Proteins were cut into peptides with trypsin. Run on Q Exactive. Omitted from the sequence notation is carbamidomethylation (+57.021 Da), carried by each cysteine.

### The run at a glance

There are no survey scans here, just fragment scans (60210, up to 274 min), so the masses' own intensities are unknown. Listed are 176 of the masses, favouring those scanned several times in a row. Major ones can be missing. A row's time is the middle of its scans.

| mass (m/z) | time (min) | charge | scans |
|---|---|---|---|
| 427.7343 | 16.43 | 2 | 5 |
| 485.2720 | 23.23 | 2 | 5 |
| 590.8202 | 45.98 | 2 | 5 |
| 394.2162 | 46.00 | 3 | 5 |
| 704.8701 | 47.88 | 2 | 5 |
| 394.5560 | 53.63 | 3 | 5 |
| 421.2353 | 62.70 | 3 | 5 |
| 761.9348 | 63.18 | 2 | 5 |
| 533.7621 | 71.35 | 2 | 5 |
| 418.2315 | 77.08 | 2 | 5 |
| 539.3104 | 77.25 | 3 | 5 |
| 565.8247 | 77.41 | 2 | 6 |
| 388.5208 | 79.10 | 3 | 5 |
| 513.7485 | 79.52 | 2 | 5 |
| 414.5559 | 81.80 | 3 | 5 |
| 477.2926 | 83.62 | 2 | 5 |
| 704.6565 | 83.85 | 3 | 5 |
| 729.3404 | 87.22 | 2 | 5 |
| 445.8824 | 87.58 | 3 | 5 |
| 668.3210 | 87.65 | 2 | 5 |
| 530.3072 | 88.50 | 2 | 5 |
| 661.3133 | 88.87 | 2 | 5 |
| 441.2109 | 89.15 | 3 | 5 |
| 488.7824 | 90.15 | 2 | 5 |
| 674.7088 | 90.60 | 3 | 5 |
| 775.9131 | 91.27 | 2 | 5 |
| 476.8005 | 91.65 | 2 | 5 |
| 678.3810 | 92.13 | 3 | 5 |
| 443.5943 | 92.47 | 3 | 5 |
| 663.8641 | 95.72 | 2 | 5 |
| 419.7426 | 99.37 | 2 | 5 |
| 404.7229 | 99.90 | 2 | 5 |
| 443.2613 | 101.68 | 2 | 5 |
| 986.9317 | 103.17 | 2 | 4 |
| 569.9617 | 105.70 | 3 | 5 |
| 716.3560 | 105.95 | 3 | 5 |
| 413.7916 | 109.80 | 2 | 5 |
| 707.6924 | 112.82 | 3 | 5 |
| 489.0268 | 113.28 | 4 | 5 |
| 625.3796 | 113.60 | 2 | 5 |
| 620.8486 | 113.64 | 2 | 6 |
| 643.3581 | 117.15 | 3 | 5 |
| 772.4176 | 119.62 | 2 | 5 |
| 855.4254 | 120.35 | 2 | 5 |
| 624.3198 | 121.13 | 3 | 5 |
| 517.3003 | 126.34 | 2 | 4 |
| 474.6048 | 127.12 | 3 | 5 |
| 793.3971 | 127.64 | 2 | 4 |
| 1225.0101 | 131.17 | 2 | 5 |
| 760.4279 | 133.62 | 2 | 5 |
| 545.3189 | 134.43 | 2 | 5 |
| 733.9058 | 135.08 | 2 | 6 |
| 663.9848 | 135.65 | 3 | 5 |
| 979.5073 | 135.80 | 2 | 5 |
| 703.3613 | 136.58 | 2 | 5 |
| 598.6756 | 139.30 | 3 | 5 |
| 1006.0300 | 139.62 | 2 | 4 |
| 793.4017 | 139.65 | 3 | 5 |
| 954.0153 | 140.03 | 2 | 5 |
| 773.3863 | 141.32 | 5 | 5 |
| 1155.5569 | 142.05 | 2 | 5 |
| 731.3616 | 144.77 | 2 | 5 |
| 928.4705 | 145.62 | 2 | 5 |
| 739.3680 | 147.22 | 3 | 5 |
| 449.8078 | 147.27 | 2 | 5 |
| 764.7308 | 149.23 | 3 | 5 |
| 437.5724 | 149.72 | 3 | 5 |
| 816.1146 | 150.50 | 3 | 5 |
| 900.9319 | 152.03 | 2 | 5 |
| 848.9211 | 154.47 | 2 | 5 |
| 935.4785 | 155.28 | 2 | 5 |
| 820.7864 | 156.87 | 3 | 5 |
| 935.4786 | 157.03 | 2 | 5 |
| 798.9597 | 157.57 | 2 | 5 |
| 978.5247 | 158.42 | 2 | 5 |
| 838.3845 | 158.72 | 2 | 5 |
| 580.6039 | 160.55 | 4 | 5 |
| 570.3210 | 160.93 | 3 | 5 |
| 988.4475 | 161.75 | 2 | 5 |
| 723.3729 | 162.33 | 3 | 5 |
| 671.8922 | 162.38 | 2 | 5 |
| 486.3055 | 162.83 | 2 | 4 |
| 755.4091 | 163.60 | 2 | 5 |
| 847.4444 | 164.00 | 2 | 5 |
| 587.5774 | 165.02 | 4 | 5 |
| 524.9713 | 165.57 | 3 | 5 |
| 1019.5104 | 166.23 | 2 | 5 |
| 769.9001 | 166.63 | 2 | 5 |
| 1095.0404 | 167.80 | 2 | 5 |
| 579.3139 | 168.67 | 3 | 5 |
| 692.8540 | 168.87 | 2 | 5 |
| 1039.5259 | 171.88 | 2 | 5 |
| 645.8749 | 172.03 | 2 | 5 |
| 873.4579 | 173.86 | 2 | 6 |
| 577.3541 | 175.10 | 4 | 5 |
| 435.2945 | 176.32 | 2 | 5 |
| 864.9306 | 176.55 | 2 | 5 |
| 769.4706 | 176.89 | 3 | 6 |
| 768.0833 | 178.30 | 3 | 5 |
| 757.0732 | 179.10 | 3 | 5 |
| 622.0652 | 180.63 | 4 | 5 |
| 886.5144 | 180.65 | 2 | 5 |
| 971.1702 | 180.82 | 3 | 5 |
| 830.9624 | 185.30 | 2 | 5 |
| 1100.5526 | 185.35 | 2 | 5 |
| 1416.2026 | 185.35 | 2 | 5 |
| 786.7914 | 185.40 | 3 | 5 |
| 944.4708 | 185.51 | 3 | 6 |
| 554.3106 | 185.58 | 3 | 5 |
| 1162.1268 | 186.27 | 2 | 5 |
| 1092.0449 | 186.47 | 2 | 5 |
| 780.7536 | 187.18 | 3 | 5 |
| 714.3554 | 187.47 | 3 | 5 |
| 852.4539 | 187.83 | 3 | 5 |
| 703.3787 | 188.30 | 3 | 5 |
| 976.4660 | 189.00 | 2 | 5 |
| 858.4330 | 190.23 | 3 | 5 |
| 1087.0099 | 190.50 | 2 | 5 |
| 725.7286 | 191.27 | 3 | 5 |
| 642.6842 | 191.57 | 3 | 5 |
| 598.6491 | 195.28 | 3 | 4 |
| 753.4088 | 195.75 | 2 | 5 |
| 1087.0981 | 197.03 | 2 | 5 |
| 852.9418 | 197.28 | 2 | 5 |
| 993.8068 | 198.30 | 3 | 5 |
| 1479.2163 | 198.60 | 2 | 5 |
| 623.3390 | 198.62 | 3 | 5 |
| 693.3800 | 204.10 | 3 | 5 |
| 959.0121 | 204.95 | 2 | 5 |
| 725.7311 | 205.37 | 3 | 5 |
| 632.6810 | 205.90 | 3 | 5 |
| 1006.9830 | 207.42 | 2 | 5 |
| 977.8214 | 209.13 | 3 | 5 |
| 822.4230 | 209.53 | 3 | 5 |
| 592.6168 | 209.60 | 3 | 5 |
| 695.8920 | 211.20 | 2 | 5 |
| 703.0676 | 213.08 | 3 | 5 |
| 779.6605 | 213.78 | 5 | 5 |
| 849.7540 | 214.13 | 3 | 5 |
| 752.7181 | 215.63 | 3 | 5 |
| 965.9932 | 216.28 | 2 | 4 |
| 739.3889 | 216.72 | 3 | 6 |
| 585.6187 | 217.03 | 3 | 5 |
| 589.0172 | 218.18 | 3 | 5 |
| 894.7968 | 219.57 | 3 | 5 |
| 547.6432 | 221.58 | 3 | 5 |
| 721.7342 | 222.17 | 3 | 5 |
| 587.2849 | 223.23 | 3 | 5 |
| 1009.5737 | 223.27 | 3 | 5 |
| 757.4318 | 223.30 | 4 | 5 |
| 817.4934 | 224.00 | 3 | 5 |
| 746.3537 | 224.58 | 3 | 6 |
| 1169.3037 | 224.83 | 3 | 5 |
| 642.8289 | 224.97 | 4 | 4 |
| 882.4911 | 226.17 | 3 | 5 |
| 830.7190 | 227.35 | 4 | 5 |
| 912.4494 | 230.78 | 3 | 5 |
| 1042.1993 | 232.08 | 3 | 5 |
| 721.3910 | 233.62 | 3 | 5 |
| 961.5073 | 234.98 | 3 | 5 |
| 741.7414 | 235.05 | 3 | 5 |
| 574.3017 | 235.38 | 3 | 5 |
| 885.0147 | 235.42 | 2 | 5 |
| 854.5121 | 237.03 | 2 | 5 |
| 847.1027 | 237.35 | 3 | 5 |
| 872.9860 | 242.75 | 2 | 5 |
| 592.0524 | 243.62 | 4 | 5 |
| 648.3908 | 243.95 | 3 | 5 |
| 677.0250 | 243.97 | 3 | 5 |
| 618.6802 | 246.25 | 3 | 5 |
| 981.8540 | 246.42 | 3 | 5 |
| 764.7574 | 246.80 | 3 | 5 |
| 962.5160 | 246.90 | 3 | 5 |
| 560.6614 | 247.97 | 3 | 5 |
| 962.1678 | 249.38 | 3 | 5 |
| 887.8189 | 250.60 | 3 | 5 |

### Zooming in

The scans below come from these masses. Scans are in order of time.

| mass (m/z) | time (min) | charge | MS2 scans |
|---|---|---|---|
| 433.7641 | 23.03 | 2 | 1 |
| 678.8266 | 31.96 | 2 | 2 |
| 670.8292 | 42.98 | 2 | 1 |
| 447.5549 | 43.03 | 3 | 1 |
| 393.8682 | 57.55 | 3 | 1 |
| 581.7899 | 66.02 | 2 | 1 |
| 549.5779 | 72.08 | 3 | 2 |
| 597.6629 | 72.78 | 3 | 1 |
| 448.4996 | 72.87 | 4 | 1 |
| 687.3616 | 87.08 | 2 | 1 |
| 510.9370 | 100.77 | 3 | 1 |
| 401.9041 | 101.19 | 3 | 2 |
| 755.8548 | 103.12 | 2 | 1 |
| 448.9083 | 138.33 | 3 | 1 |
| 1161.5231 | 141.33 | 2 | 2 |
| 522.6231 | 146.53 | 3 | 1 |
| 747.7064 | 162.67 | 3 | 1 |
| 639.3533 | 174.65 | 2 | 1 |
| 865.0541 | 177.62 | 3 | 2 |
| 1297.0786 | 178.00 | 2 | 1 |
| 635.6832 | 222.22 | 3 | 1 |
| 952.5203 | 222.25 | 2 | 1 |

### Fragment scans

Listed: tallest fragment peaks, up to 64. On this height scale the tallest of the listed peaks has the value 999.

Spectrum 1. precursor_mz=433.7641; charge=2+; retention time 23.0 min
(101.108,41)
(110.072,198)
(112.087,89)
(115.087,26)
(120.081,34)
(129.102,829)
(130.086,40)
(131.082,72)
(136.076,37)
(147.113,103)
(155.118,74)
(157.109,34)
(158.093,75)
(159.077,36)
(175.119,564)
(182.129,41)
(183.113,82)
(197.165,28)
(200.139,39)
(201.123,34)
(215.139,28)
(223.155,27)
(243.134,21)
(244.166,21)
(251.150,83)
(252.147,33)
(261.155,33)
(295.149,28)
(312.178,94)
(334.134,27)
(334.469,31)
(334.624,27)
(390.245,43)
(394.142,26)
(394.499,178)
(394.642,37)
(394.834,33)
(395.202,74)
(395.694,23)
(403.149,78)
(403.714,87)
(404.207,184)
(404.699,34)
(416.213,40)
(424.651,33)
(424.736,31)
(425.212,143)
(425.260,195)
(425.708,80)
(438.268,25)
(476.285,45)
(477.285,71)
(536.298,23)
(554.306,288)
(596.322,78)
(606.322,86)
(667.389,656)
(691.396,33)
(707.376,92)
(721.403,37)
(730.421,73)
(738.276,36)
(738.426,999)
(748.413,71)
Peak annotations: a1 = 101.108, imm. H = 110.072, imm. R-NH3 = 112.087, y1-H2O = 157.109, y1-NH3 = 158.093, y1 = 175.119, b2-H2O = 182.129, b2-NH3 = 183.113, b2 = 200.139, internal LE-CO = 215.139, internal IH-CO = 223.155, internal LE = 243.134, internal IH = 251.150, y2-NH3 = 295.149, y2 = 312.178, y3 = 425.260, y4-H2O = 536.298, y4 = 554.306, y5 = 667.389, y6-NH3 = 721.403, y6 = 738.426
Suggested sequence: KALEIHR
How sure: 99%
Not ruled out: none found

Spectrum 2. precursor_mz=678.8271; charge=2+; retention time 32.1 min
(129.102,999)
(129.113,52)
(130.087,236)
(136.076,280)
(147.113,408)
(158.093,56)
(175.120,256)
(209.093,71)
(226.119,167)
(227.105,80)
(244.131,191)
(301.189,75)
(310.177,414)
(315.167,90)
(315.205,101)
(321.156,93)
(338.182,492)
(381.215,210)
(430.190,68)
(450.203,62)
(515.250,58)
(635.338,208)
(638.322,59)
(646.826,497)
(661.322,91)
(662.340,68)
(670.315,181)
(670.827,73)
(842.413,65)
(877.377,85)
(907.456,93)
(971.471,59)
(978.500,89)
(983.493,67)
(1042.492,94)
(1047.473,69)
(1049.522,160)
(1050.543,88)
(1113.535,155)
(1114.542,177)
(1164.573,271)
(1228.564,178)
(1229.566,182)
Peak annotations: y1-H2O = 129.102, y1-NH3 = 130.087, imm. Y = 136.076, y1 = 147.113, b2-H2O = 226.119, b2-NH3 = 227.105, b2 = 244.131, y2 = 310.177, b3 = 315.167, y3 = 381.215, b8-H2O²⁺ = 430.190, b5 = 515.250, precursor-NH3²⁺ = 670.315, y7 = 842.413, b8 = 877.377, y8-CH4SO = 907.456, y8 = 971.471, y9-CH4SO = 978.500, y9 = 1042.492, b10 = 1047.473, y10 = 1113.535, y10+i = 1114.542, y11 = 1228.564, y11+i = 1229.566
Suggested sequence: KDAAENTM[+15.9949]VAYK
How sure: 99%
Not ruled out: none found

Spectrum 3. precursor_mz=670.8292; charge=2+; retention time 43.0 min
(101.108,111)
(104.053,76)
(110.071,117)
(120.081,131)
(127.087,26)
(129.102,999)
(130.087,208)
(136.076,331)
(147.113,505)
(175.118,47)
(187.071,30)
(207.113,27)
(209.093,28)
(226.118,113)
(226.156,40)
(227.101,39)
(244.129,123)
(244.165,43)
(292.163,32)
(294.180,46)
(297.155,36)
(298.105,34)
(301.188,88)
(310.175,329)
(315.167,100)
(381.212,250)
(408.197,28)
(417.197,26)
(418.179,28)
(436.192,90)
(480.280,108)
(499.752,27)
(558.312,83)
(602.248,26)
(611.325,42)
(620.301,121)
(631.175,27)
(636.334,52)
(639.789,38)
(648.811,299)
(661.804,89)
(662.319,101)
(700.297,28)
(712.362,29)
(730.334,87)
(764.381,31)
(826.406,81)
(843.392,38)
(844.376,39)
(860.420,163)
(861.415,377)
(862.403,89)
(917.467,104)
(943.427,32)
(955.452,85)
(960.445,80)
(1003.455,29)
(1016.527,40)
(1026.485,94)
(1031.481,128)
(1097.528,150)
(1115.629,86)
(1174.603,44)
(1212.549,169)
Against scan 2, this peptide measures about 16.00 Da lighter. Shared peaks include scan 2's b2, b3, y1, y2 and y3. Shifted by that mass: that scan's b10 to 1031.481, y7 to 826.406, y9 to 1026.485, y10 to 1097.528, y11 to 1212.549.
Peak annotations: a1 = 101.108, imm. M = 104.053, y1-H2O = 129.102, y1-NH3 = 130.087, imm. Y = 136.076, y1 = 147.113, internal DA = 187.071, b2-H2O = 226.118, b2-NH3 = 227.101, b2 = 244.129, y2-H2O = 292.163, b3-H2O = 297.155, y2 = 310.175, b3 = 315.167, y3 = 381.212, y4 = 480.280, y5 = 611.325, precursor-NH3²⁺ = 662.319, y6 = 712.362, b7 = 730.334, y7 = 826.406, b9-NH3 = 943.427, y8 = 955.452, b9 = 960.445, y9 = 1026.485, b10 = 1031.481, y10 = 1097.528, y11 = 1212.549
Suggested sequence: KDAAENTMVAYK
How sure: 99%
Not ruled out: none found

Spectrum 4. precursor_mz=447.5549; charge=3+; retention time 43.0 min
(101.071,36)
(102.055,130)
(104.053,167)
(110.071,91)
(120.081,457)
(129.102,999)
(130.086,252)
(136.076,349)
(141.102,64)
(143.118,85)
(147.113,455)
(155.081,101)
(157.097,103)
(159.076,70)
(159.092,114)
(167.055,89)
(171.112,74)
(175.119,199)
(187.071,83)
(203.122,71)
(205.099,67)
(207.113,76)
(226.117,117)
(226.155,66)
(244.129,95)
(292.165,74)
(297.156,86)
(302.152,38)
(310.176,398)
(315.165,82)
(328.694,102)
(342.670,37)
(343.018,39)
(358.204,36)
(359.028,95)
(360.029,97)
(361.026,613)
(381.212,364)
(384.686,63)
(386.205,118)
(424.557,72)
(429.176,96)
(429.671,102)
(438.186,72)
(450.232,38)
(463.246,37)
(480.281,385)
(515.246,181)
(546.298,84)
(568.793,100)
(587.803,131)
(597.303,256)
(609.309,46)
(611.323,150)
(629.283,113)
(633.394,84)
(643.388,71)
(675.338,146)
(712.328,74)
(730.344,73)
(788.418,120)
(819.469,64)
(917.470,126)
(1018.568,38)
The same neutral mass as scan 3, in a different charge state and at about the same time. Shared peaks include that scan's b2, b3, y1, y2, y3, y4 and y5.
Peak annotations: imm. E = 102.055, imm. M = 104.053, y1-H2O = 129.102, y1-NH3 = 130.086, imm. Y = 136.076, y1 = 147.113, b2-H2O = 226.117, b2 = 244.129, y2-H2O = 292.165, b3-H2O = 297.156, internal MVA = 302.152, y2 = 310.176, b3 = 315.165, y3 = 381.212, b4 = 386.205, y4 = 480.281, b5 = 515.246, y5 = 611.323, b6 = 629.283, b7-H2O = 712.328
Suggested sequence: KDAAENTMVAYK
How sure: 99%
Not ruled out: none found

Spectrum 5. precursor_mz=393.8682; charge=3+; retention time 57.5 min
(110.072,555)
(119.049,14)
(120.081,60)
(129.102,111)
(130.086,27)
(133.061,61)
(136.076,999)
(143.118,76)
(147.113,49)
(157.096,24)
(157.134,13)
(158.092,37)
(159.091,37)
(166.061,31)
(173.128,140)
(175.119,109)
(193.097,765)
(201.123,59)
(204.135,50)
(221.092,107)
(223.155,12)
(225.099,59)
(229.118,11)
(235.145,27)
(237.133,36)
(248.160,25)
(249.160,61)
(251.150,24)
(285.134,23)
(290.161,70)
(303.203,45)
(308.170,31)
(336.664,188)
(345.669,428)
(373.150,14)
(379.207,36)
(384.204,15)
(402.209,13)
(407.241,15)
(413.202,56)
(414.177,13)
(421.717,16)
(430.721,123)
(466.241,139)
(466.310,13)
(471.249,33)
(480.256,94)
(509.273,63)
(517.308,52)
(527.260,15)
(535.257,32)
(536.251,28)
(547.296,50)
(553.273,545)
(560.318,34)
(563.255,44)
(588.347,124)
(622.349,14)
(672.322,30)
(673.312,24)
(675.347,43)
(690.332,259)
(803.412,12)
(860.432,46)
Peak annotations: imm. H = 110.072, imm. F = 120.081, internal VG-CO = 129.102, imm. Y = 136.076, internal VG = 157.096, y1-NH3 = 158.092, y1 = 175.119, a2 = 193.097, b2 = 221.092, internal IH-CO = 223.155, internal HS = 225.099, internal IH = 251.150, internal GIH = 308.170, y6-H2O²⁺ = 336.664, y6²⁺ = 345.669, y3 = 379.207, y7²⁺ = 402.209, internal VGIH = 407.241, y8-H2O²⁺ = 421.717, y8²⁺ = 430.721, y4 = 466.241, y9-H2O²⁺ = 471.249, y9²⁺ = 480.256, y5-H2O = 535.257, y5-NH3 = 536.251, y5 = 553.273, y6-H2O = 672.322, y6 = 690.332, y7 = 803.412, y8 = 860.432
Suggested sequence: GYVGIHSSGFR
How sure: 99%
Not ruled out: none found

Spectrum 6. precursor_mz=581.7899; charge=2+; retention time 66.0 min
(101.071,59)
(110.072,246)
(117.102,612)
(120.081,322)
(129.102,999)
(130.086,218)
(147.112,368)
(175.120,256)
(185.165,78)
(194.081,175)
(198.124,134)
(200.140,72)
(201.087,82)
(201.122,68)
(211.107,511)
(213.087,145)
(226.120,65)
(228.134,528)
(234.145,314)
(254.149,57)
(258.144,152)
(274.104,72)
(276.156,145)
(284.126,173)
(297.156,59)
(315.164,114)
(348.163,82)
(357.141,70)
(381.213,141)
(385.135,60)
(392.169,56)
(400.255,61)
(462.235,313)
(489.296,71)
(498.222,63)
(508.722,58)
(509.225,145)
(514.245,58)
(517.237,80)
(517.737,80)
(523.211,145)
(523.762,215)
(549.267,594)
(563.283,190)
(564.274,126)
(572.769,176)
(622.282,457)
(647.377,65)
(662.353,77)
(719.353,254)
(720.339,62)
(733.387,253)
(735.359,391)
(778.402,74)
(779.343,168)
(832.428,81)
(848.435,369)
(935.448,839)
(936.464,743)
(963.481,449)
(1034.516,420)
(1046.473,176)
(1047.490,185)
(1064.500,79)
Peak annotations: imm. Q = 101.071, y1-H2O = 129.102, y1-NH3 = 130.086, y1 = 147.112, a2 = 200.140, b2-NH3 = 211.107, b2 = 228.134, y2-H2O = 258.144, internal SDA = 274.104, y2 = 276.156, b3-H2O = 297.156, b3 = 315.164, y3 = 462.235, y4 = 549.267, y5 = 662.353, y6 = 733.387, y8 = 935.448, y9-NH3 = 1046.473
Suggested sequence: VQSDAISWEK
How sure: 99%
Not ruled out: none found

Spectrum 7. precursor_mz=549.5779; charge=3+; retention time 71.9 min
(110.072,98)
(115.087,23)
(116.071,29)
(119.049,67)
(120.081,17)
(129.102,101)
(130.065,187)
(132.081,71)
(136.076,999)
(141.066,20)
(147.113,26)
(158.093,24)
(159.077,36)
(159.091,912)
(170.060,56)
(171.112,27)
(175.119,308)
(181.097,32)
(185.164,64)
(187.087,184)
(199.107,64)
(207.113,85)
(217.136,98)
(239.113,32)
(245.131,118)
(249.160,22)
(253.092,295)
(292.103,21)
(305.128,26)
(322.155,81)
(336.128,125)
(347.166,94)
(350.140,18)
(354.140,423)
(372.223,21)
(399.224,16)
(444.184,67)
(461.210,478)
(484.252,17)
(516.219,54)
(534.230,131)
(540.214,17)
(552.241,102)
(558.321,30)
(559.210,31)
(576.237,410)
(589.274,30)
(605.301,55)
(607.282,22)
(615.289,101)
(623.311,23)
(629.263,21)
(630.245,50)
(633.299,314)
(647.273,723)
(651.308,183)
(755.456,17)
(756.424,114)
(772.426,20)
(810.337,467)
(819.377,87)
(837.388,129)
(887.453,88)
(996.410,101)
Peak annotations: imm. H = 110.072, imm. F = 120.081, y1-NH3 = 158.093, imm. W = 159.091, internal TP-CO = 171.112, y1 = 175.119, internal TP-H2O = 181.097, internal TP = 199.107, internal HT = 239.113, b2 = 253.092, b3-H2O = 336.128, y3 = 347.166, b3 = 354.140, y4-NH3 = 444.184, y4 = 461.210, y5-NH3 = 559.210, y5 = 576.237, y6-H2O = 629.263, y6-NH3 = 630.245, y6 = 647.273
Suggested sequence: DHTPN[+0.9840]VWFADNGDR selected as M+2
How sure: 60%
Not ruled out: DHTPNVWFADNGDR selected as M+3 - 25%

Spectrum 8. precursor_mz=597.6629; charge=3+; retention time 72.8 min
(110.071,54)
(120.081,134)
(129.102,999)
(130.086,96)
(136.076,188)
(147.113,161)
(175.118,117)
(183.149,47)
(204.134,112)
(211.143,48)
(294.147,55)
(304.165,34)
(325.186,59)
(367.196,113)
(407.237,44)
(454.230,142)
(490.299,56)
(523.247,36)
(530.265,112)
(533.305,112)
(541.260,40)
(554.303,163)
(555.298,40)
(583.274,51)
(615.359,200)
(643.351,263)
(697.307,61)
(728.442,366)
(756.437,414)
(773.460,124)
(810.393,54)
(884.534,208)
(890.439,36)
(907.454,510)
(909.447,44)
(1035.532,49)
Peak annotations: y1-H2O = 129.102, y1-NH3 = 130.086, imm. Y = 136.076, y1 = 147.113, internal PL-CO = 183.149, y2 = 204.134, internal PL = 211.143, internal PLN = 325.186, y3 = 367.196, y8²⁺ = 454.230, b6 = 530.265, internal PLNSE = 541.260, y5 = 583.274, a7 = 615.359, b7 = 643.351, y6 = 697.307, a8 = 728.442, b8 = 756.437, y7 = 810.393, b9 = 884.534, y8-NH3 = 890.439, y8 = 907.454, y9 = 1035.532
Suggested sequence: RTGAGSLLKPLNSEYGK
How sure: 99%
Not ruled out: none found

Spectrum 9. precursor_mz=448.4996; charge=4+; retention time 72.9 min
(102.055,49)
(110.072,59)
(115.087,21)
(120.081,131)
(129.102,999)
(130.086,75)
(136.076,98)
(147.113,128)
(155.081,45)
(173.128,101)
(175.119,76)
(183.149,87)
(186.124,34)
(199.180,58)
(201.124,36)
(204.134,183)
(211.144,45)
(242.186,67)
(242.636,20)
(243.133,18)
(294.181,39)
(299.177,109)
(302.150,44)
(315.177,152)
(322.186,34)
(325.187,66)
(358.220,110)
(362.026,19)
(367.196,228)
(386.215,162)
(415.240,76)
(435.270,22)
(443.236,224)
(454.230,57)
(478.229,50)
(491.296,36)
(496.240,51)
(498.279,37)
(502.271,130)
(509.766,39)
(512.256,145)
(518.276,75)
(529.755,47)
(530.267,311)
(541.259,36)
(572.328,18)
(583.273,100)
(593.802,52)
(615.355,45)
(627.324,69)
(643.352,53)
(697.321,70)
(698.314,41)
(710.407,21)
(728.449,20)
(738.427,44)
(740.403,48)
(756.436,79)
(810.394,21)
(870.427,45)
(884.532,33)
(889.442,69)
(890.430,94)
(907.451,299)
The same neutral mass as scan 8, in a different charge state and at about the same time. Recurring here: that scan's y1, y2, y3, y5, y6, y7, y8 and y8²⁺.
Peak annotations: imm. E = 102.055, y1-H2O = 129.102, y1-NH3 = 130.086, imm. Y = 136.076, y1 = 147.113, internal SL-CO = 173.128, internal PL-CO = 183.149, y2-H2O = 186.124, internal SL = 201.124, y2 = 204.134, internal PL = 211.144, internal LK = 242.186, b3 = 315.177, internal PLN = 325.187, a4 = 358.220, y3 = 367.196, b4 = 386.215, a5 = 415.240, b5 = 443.236, y8²⁺ = 454.230, y4-H2O = 478.229, b10²⁺ = 491.296, y4 = 496.240, a6 = 502.271, y9-NH3²⁺ = 509.766, b6-H2O = 512.256, y9²⁺ = 518.276, b6 = 530.267, internal PLNSE = 541.259, y5 = 583.273, a7 = 615.355, b7 = 643.352, y6 = 697.321, b8-H2O = 738.427, b8 = 756.436, y7 = 810.394, b9 = 884.532, y8-H2O = 889.442, y8-NH3 = 890.430, y8 = 907.451
Suggested sequence: RTGAGSLLKPLNSEYGK
How sure: 99%
Not ruled out: none found

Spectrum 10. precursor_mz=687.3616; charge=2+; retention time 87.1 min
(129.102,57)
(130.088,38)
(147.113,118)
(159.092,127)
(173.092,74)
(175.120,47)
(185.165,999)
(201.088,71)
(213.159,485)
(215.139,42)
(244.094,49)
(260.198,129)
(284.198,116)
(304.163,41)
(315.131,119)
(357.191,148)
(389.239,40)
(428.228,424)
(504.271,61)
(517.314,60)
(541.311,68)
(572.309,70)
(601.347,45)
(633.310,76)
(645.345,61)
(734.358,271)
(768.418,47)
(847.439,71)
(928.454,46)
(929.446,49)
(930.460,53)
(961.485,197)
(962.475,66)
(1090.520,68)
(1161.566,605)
Peak annotations: y1-H2O = 129.102, y1-NH3 = 130.088, y1 = 147.113, internal AE-CO = 173.092, a2 = 185.165, internal AE = 201.088, b2 = 213.159, internal EN = 244.094, y2 = 260.198, b3 = 284.198, internal AEN = 315.131, y3 = 389.239, y6 = 734.358, y7 = 847.439, y8 = 961.485, y9 = 1090.520, y10 = 1161.566
Suggested sequence: VIAENLSEEEIK
How sure: 99%
Not ruled out: none found

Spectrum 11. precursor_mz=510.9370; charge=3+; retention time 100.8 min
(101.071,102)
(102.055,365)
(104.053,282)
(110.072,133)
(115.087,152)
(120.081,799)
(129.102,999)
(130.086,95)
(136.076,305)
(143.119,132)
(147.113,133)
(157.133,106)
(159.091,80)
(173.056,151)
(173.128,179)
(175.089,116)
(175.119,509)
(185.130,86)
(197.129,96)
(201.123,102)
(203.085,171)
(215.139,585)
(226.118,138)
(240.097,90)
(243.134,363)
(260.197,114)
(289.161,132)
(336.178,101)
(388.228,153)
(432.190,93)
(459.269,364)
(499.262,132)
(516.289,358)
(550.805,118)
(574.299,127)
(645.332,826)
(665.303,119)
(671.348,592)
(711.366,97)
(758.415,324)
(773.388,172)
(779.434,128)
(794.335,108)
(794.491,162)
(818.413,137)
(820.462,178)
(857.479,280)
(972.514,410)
Peak annotations: imm. Q = 101.071, imm. E = 102.055, imm. M = 104.053, y1 = 175.119, a2 = 215.139, b2 = 243.134, y2 = 289.161, y3 = 388.228, internal GMKD = 432.190, y4-NH3 = 499.262, y4 = 516.289, y9²⁺ = 550.805, y5 = 645.332, y6 = 758.415, b7 = 773.388, y7 = 857.479, y8 = 972.514
Suggested sequence: LEGMKDVIEQVNR
How sure: 99%
Not ruled out: none found

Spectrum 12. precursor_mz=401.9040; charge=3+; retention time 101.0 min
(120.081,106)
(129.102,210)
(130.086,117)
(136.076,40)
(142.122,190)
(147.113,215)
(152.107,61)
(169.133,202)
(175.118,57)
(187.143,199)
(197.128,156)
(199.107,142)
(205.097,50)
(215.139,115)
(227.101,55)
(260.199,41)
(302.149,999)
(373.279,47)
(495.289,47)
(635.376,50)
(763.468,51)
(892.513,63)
Peak annotations: imm. F = 120.081, y1-H2O = 129.102, y1-NH3 = 130.086, y1 = 147.113, y3²⁺ = 187.143, b2-H2O = 197.128, b2 = 215.139, y2 = 260.199, y3 = 373.279, y8²⁺ = 495.289, y5 = 635.376, y6 = 763.468, y7 = 892.513
Suggested sequence: LTPEKFDLLK
How sure: 99%
Not ruled out: none found

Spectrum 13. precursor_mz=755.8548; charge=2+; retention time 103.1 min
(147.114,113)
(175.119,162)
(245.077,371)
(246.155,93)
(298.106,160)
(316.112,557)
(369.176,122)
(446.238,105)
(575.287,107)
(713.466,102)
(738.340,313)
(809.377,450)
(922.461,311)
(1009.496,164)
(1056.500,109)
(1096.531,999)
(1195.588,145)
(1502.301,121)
Peak annotations: y1 = 175.119, b2 = 245.077, y2 = 246.155, b3-H2O = 298.106, b3 = 316.112, y4 = 446.238, y5 = 575.287, y6 = 738.340, y7 = 809.377, y8 = 922.461, y9 = 1009.496, y10 = 1096.531, y11 = 1195.588
Suggested sequence: EDAVSSLAYEAEAR
How sure: 99%
Not ruled out: none found

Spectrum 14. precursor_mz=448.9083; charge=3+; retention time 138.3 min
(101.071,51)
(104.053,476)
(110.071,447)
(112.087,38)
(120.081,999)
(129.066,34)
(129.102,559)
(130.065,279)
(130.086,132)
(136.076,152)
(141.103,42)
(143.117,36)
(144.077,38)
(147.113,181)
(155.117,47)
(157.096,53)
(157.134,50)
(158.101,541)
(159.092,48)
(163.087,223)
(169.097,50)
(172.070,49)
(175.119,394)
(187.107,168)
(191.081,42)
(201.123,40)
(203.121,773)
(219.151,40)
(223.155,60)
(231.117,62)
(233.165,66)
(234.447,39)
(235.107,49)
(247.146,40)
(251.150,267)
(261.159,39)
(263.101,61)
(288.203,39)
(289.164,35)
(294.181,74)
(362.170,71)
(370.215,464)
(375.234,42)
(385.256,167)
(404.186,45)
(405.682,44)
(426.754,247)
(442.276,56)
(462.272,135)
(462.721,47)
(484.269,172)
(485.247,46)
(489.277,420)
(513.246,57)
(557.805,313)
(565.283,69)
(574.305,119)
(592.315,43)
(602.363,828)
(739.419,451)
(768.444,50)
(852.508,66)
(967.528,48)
Peak annotations: imm. M = 104.053, imm. H = 110.071, imm. R-NH3 = 112.087, imm. F = 120.081, y1 = 175.119, internal SL = 201.123, a2 = 203.121, internal VF-CO = 219.151, internal LH-CO = 223.155, b2 = 231.117, internal FD-CO = 235.107, internal VF = 247.146, internal LH = 251.150, internal FD = 263.101, y2 = 288.203, internal VFD = 362.170, y6²⁺ = 370.215, y3 = 375.234, y7²⁺ = 426.754, y8²⁺ = 484.269, y4 = 489.277, internal FDLH = 513.246, y9²⁺ = 557.805, y5 = 602.363, y6 = 739.419, y7 = 852.508, y8 = 967.528
Suggested sequence: MVFDLHLNSLR
How sure: 99%
Not ruled out: none found

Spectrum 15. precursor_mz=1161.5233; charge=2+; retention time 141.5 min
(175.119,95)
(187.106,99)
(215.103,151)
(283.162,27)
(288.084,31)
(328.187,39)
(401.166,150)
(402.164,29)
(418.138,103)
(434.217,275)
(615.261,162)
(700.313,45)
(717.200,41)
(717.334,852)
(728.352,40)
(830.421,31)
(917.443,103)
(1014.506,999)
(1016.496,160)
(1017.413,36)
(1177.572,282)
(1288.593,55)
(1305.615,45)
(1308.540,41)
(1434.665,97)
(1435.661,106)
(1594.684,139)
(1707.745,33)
Peak annotations: y1 = 175.119, a2 = 187.106, b2 = 215.103, internal DGD = 288.084, b3 = 328.187, internal IDGD = 401.166, internal CEQ = 418.138, y3 = 434.217, b6 = 615.261, y6-NH3 = 700.313, y6 = 717.334, b7 = 728.352, y7 = 830.421, y8 = 917.443, b9 = 1017.413, y10 = 1177.572, y11-NH3 = 1288.593, y11 = 1305.615, y12 = 1434.665, y12+i = 1435.661, y13 = 1594.684
Suggested sequence: DVIDGDLCEQFP[+15.9949]SLPADMQR
How sure: 99%
Not ruled out: none found

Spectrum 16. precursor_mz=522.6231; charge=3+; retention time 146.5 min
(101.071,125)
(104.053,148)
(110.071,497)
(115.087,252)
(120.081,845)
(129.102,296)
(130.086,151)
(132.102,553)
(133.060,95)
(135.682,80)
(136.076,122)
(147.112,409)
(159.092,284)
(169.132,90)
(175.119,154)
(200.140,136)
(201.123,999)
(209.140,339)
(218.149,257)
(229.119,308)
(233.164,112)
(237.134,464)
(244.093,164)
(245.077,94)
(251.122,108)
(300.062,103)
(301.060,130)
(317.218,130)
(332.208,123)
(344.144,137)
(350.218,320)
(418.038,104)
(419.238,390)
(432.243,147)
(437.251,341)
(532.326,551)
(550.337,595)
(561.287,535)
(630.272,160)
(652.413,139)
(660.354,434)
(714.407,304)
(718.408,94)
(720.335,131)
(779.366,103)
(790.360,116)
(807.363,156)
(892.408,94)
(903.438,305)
Peak annotations: imm. Q = 101.071, imm. H = 110.071, y1-H2O = 129.102, y1-NH3 = 130.086, y1 = 147.112, y2-H2O = 200.140, y2-NH3 = 201.123, a2 = 209.140, y2 = 218.149, internal LD = 229.119, b2 = 237.134, internal DQ = 244.093, internal ED = 245.077, y3 = 317.218, internal VED = 344.144, b3 = 350.218, b4-H2O = 419.238, y4 = 432.243, b4 = 437.251, b5-H2O = 532.326, b5 = 550.337, y5 = 561.287, y6 = 660.354, y8 = 903.438
Suggested sequence: HVLSLLDQVEDVAK
How sure: 99%
Not ruled out: none found

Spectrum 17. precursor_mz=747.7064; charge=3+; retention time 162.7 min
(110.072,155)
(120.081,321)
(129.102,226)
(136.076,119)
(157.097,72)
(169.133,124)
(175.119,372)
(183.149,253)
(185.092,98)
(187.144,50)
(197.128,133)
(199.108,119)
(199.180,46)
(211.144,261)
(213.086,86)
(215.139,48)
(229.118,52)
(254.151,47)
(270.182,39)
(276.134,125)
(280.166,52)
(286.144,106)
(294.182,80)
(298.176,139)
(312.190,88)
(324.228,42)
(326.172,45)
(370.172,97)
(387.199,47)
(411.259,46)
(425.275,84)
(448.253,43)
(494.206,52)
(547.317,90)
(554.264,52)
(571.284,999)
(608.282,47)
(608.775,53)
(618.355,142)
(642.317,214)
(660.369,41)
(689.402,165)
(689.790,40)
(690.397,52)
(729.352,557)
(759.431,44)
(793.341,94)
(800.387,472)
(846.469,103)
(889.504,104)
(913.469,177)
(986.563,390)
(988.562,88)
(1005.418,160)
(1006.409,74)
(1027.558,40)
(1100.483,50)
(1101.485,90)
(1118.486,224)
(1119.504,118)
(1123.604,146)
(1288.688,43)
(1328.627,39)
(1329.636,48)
Peak annotations: imm. F = 120.081, internal SP-CO = 157.097, y1 = 175.119, internal LP-CO = 183.149, internal SP = 185.092, internal LP = 211.144, internal PD = 213.086, b2 = 229.118, internal FQ = 276.134, y5²⁺ = 286.144, internal LPL = 324.228, internal PDL = 326.172, y3-NH3 = 370.172, y3 = 387.199, y5-NH3 = 554.264, y5 = 571.284, y6 = 642.317, y7 = 729.352, b7 = 793.341, y8 = 800.387, y9 = 913.469, b9 = 1005.418, b10-H2O = 1100.483, b10-NH3 = 1101.485, b10 = 1118.486, y11 = 1123.604, b12 = 1328.627, b12+i = 1329.636
Suggested sequence: LDFQSDSPDLPLLASAPSPDR
How sure: 99%
Not ruled out: none found

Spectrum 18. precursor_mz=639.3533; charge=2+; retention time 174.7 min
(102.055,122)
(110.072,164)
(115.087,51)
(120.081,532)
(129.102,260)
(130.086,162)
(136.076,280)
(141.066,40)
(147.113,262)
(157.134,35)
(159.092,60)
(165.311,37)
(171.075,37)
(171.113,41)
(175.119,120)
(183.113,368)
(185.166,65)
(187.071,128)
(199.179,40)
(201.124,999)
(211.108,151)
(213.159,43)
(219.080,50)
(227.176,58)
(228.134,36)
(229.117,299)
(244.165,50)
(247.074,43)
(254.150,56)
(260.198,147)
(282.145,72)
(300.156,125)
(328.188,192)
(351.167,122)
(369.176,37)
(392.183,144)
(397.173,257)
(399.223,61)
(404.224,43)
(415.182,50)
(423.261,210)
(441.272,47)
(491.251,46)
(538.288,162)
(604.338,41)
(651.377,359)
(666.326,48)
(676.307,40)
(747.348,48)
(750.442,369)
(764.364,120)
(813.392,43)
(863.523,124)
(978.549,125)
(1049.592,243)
Peak annotations: a1 = 102.055, y1-H2O = 129.102, y1-NH3 = 130.086, imm. Y = 136.076, y1 = 147.113, internal VA = 171.113, internal IV-CO = 185.166, internal AD = 187.071, a2 = 201.124, b2-H2O = 211.108, internal IV = 213.159, b2 = 229.117, y2 = 260.198, b3-H2O = 282.145, b3 = 300.156, internal DIV = 328.188, internal LDY = 392.183, b4-H2O = 397.173, internal VADI = 399.223, b4 = 415.182, y3 = 423.261, internal DIVL = 441.272, internal VLDY = 491.251, y4 = 538.288, y5 = 651.377, y6 = 750.442, y7 = 863.523, y8 = 978.549, y9 = 1049.592
Suggested sequence: EVADIVLDYLK
How sure: 99%
Not ruled out: none found

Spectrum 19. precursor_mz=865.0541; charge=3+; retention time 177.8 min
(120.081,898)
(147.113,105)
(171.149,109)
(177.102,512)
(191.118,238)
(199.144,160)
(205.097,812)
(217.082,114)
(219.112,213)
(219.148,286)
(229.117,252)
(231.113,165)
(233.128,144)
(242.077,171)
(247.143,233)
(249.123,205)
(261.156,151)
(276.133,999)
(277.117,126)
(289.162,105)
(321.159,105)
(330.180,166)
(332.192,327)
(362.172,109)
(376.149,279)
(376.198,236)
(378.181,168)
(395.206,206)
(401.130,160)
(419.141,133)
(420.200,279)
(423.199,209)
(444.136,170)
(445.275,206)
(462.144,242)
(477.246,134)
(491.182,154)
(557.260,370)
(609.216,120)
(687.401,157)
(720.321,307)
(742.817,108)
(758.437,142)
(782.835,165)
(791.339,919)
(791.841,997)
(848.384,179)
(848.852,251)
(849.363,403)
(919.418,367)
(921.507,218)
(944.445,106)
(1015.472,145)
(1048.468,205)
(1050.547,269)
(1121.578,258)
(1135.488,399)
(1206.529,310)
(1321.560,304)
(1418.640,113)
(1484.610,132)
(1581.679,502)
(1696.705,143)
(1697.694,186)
Peak annotations: imm. F = 120.081, a2 = 177.102, internal FA-CO = 191.118, b2 = 205.097, internal SE = 217.082, internal FA = 219.112, internal FV-CO = 219.148, internal VE = 229.117, internal FV = 247.143, internal EF-CO = 249.123, b3 = 276.133, internal EF = 277.117, y2 = 289.162, internal FVD = 362.172, internal DPY = 376.149, a4 = 395.206, y3 = 420.200, b4 = 423.199, y4 = 557.260, y5 = 720.321, y12²⁺ = 742.817, y13-NH3²⁺ = 782.835, y13²⁺ = 791.339, y13²⁺+i = 791.841, y6 = 848.384, y14²⁺ = 848.852, y7 = 919.418, y8 = 1048.468, y9 = 1135.488, y10 = 1206.529, y11 = 1321.560, y12 = 1484.610, y13 = 1581.679, y14 = 1696.705, y14+i = 1697.694
Suggested sequence: GFAFVEFVDPYDASEAQYHMNR
How sure: 99%
Not ruled out: none found

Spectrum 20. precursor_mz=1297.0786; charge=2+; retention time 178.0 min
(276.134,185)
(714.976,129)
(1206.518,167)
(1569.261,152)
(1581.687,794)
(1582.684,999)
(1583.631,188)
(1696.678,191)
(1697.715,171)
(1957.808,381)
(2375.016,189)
Same neutral mass as scan 19, in a different charge state and at about the same time. Recurring here: scan 19's b3, y10, y13 and y14.
Peak annotations: b3 = 276.134, y10 = 1206.518, y13 = 1581.687, y13+i = 1582.684, y14 = 1696.678
Suggested sequence: GFAFVEFVDPYDASEAQYHMNR
How sure: 60%
Not ruled out: none found

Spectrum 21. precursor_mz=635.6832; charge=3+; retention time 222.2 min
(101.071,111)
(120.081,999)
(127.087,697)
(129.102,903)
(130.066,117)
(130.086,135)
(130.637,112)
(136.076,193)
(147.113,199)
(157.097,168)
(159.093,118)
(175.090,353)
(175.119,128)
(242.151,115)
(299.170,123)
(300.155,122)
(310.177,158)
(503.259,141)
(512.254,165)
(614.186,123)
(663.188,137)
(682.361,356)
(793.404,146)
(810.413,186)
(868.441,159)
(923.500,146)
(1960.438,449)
Peak annotations: imm. Q = 101.071, y1-H2O = 129.102, y1-NH3 = 130.086, imm. Y = 136.076, y1 = 147.113, internal AVA = 242.151, b3 = 299.170, internal DAL = 300.155, y2 = 310.177, y4 = 512.254, y6 = 682.361, y7-NH3 = 793.404, y7 = 810.413, b9 = 868.441, y8 = 923.500
Suggested sequence: LGQINGVDALLQAVAMYK selected as M+1
How sure: 90%
Not ruled out: none found

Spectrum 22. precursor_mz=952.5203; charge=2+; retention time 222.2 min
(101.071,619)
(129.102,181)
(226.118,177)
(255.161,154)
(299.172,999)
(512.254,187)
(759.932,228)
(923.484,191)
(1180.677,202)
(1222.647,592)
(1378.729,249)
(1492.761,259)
Peak annotations: imm. Q = 101.071, y1-H2O = 129.102, b3 = 299.172, y4 = 512.254, y8 = 923.484, y11 = 1222.647, y13 = 1378.729, y14 = 1492.761
Suggested sequence: LGQINGVDALLQAVAMYK
How sure: 90%
Not ruled out: none found

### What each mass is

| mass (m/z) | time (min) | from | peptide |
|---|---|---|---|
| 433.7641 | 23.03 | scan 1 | KALEIHR |
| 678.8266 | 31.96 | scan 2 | KDAAENTM[+15.9949]VAYK |
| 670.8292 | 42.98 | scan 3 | KDAAENTMVAYK |
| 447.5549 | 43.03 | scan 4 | KDAAENTMVAYK |
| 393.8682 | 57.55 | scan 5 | GYVGIHSSGFR |
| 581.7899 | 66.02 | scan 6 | VQSDAISWEK |
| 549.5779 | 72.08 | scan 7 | DHTPN[+0.9840]VWFADNGDR selected as M+2 (uncertain) |
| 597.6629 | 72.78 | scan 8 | RTGAGSLLKPLNSEYGK |
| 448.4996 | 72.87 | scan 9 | RTGAGSLLKPLNSEYGK |
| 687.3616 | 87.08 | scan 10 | VIAENLSEEEIK |
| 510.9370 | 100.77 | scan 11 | LEGMKDVIEQVNR |
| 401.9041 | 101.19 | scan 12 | LTPEKFDLLK |
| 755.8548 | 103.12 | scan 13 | EDAVSSLAYEAEAR |
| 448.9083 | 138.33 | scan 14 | MVFDLHLNSLR |
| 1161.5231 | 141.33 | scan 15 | DVIDGDLCEQFP[+15.9949]SLPADMQR |
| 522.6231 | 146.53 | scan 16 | HVLSLLDQVEDVAK |
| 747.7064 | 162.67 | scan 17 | LDFQSDSPDLPLLASAPSPDR |
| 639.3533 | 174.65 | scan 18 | EVADIVLDYLK |
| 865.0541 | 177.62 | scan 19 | GFAFVEFVDPYDASEAQYHMNR |
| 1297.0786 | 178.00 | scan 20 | GFAFVEFVDPYDASEAQYHMNR (uncertain) |
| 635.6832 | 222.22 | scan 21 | LGQINGVDALLQAVAMYK selected as M+1 |
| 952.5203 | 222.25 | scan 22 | LGQINGVDALLQAVAMYK |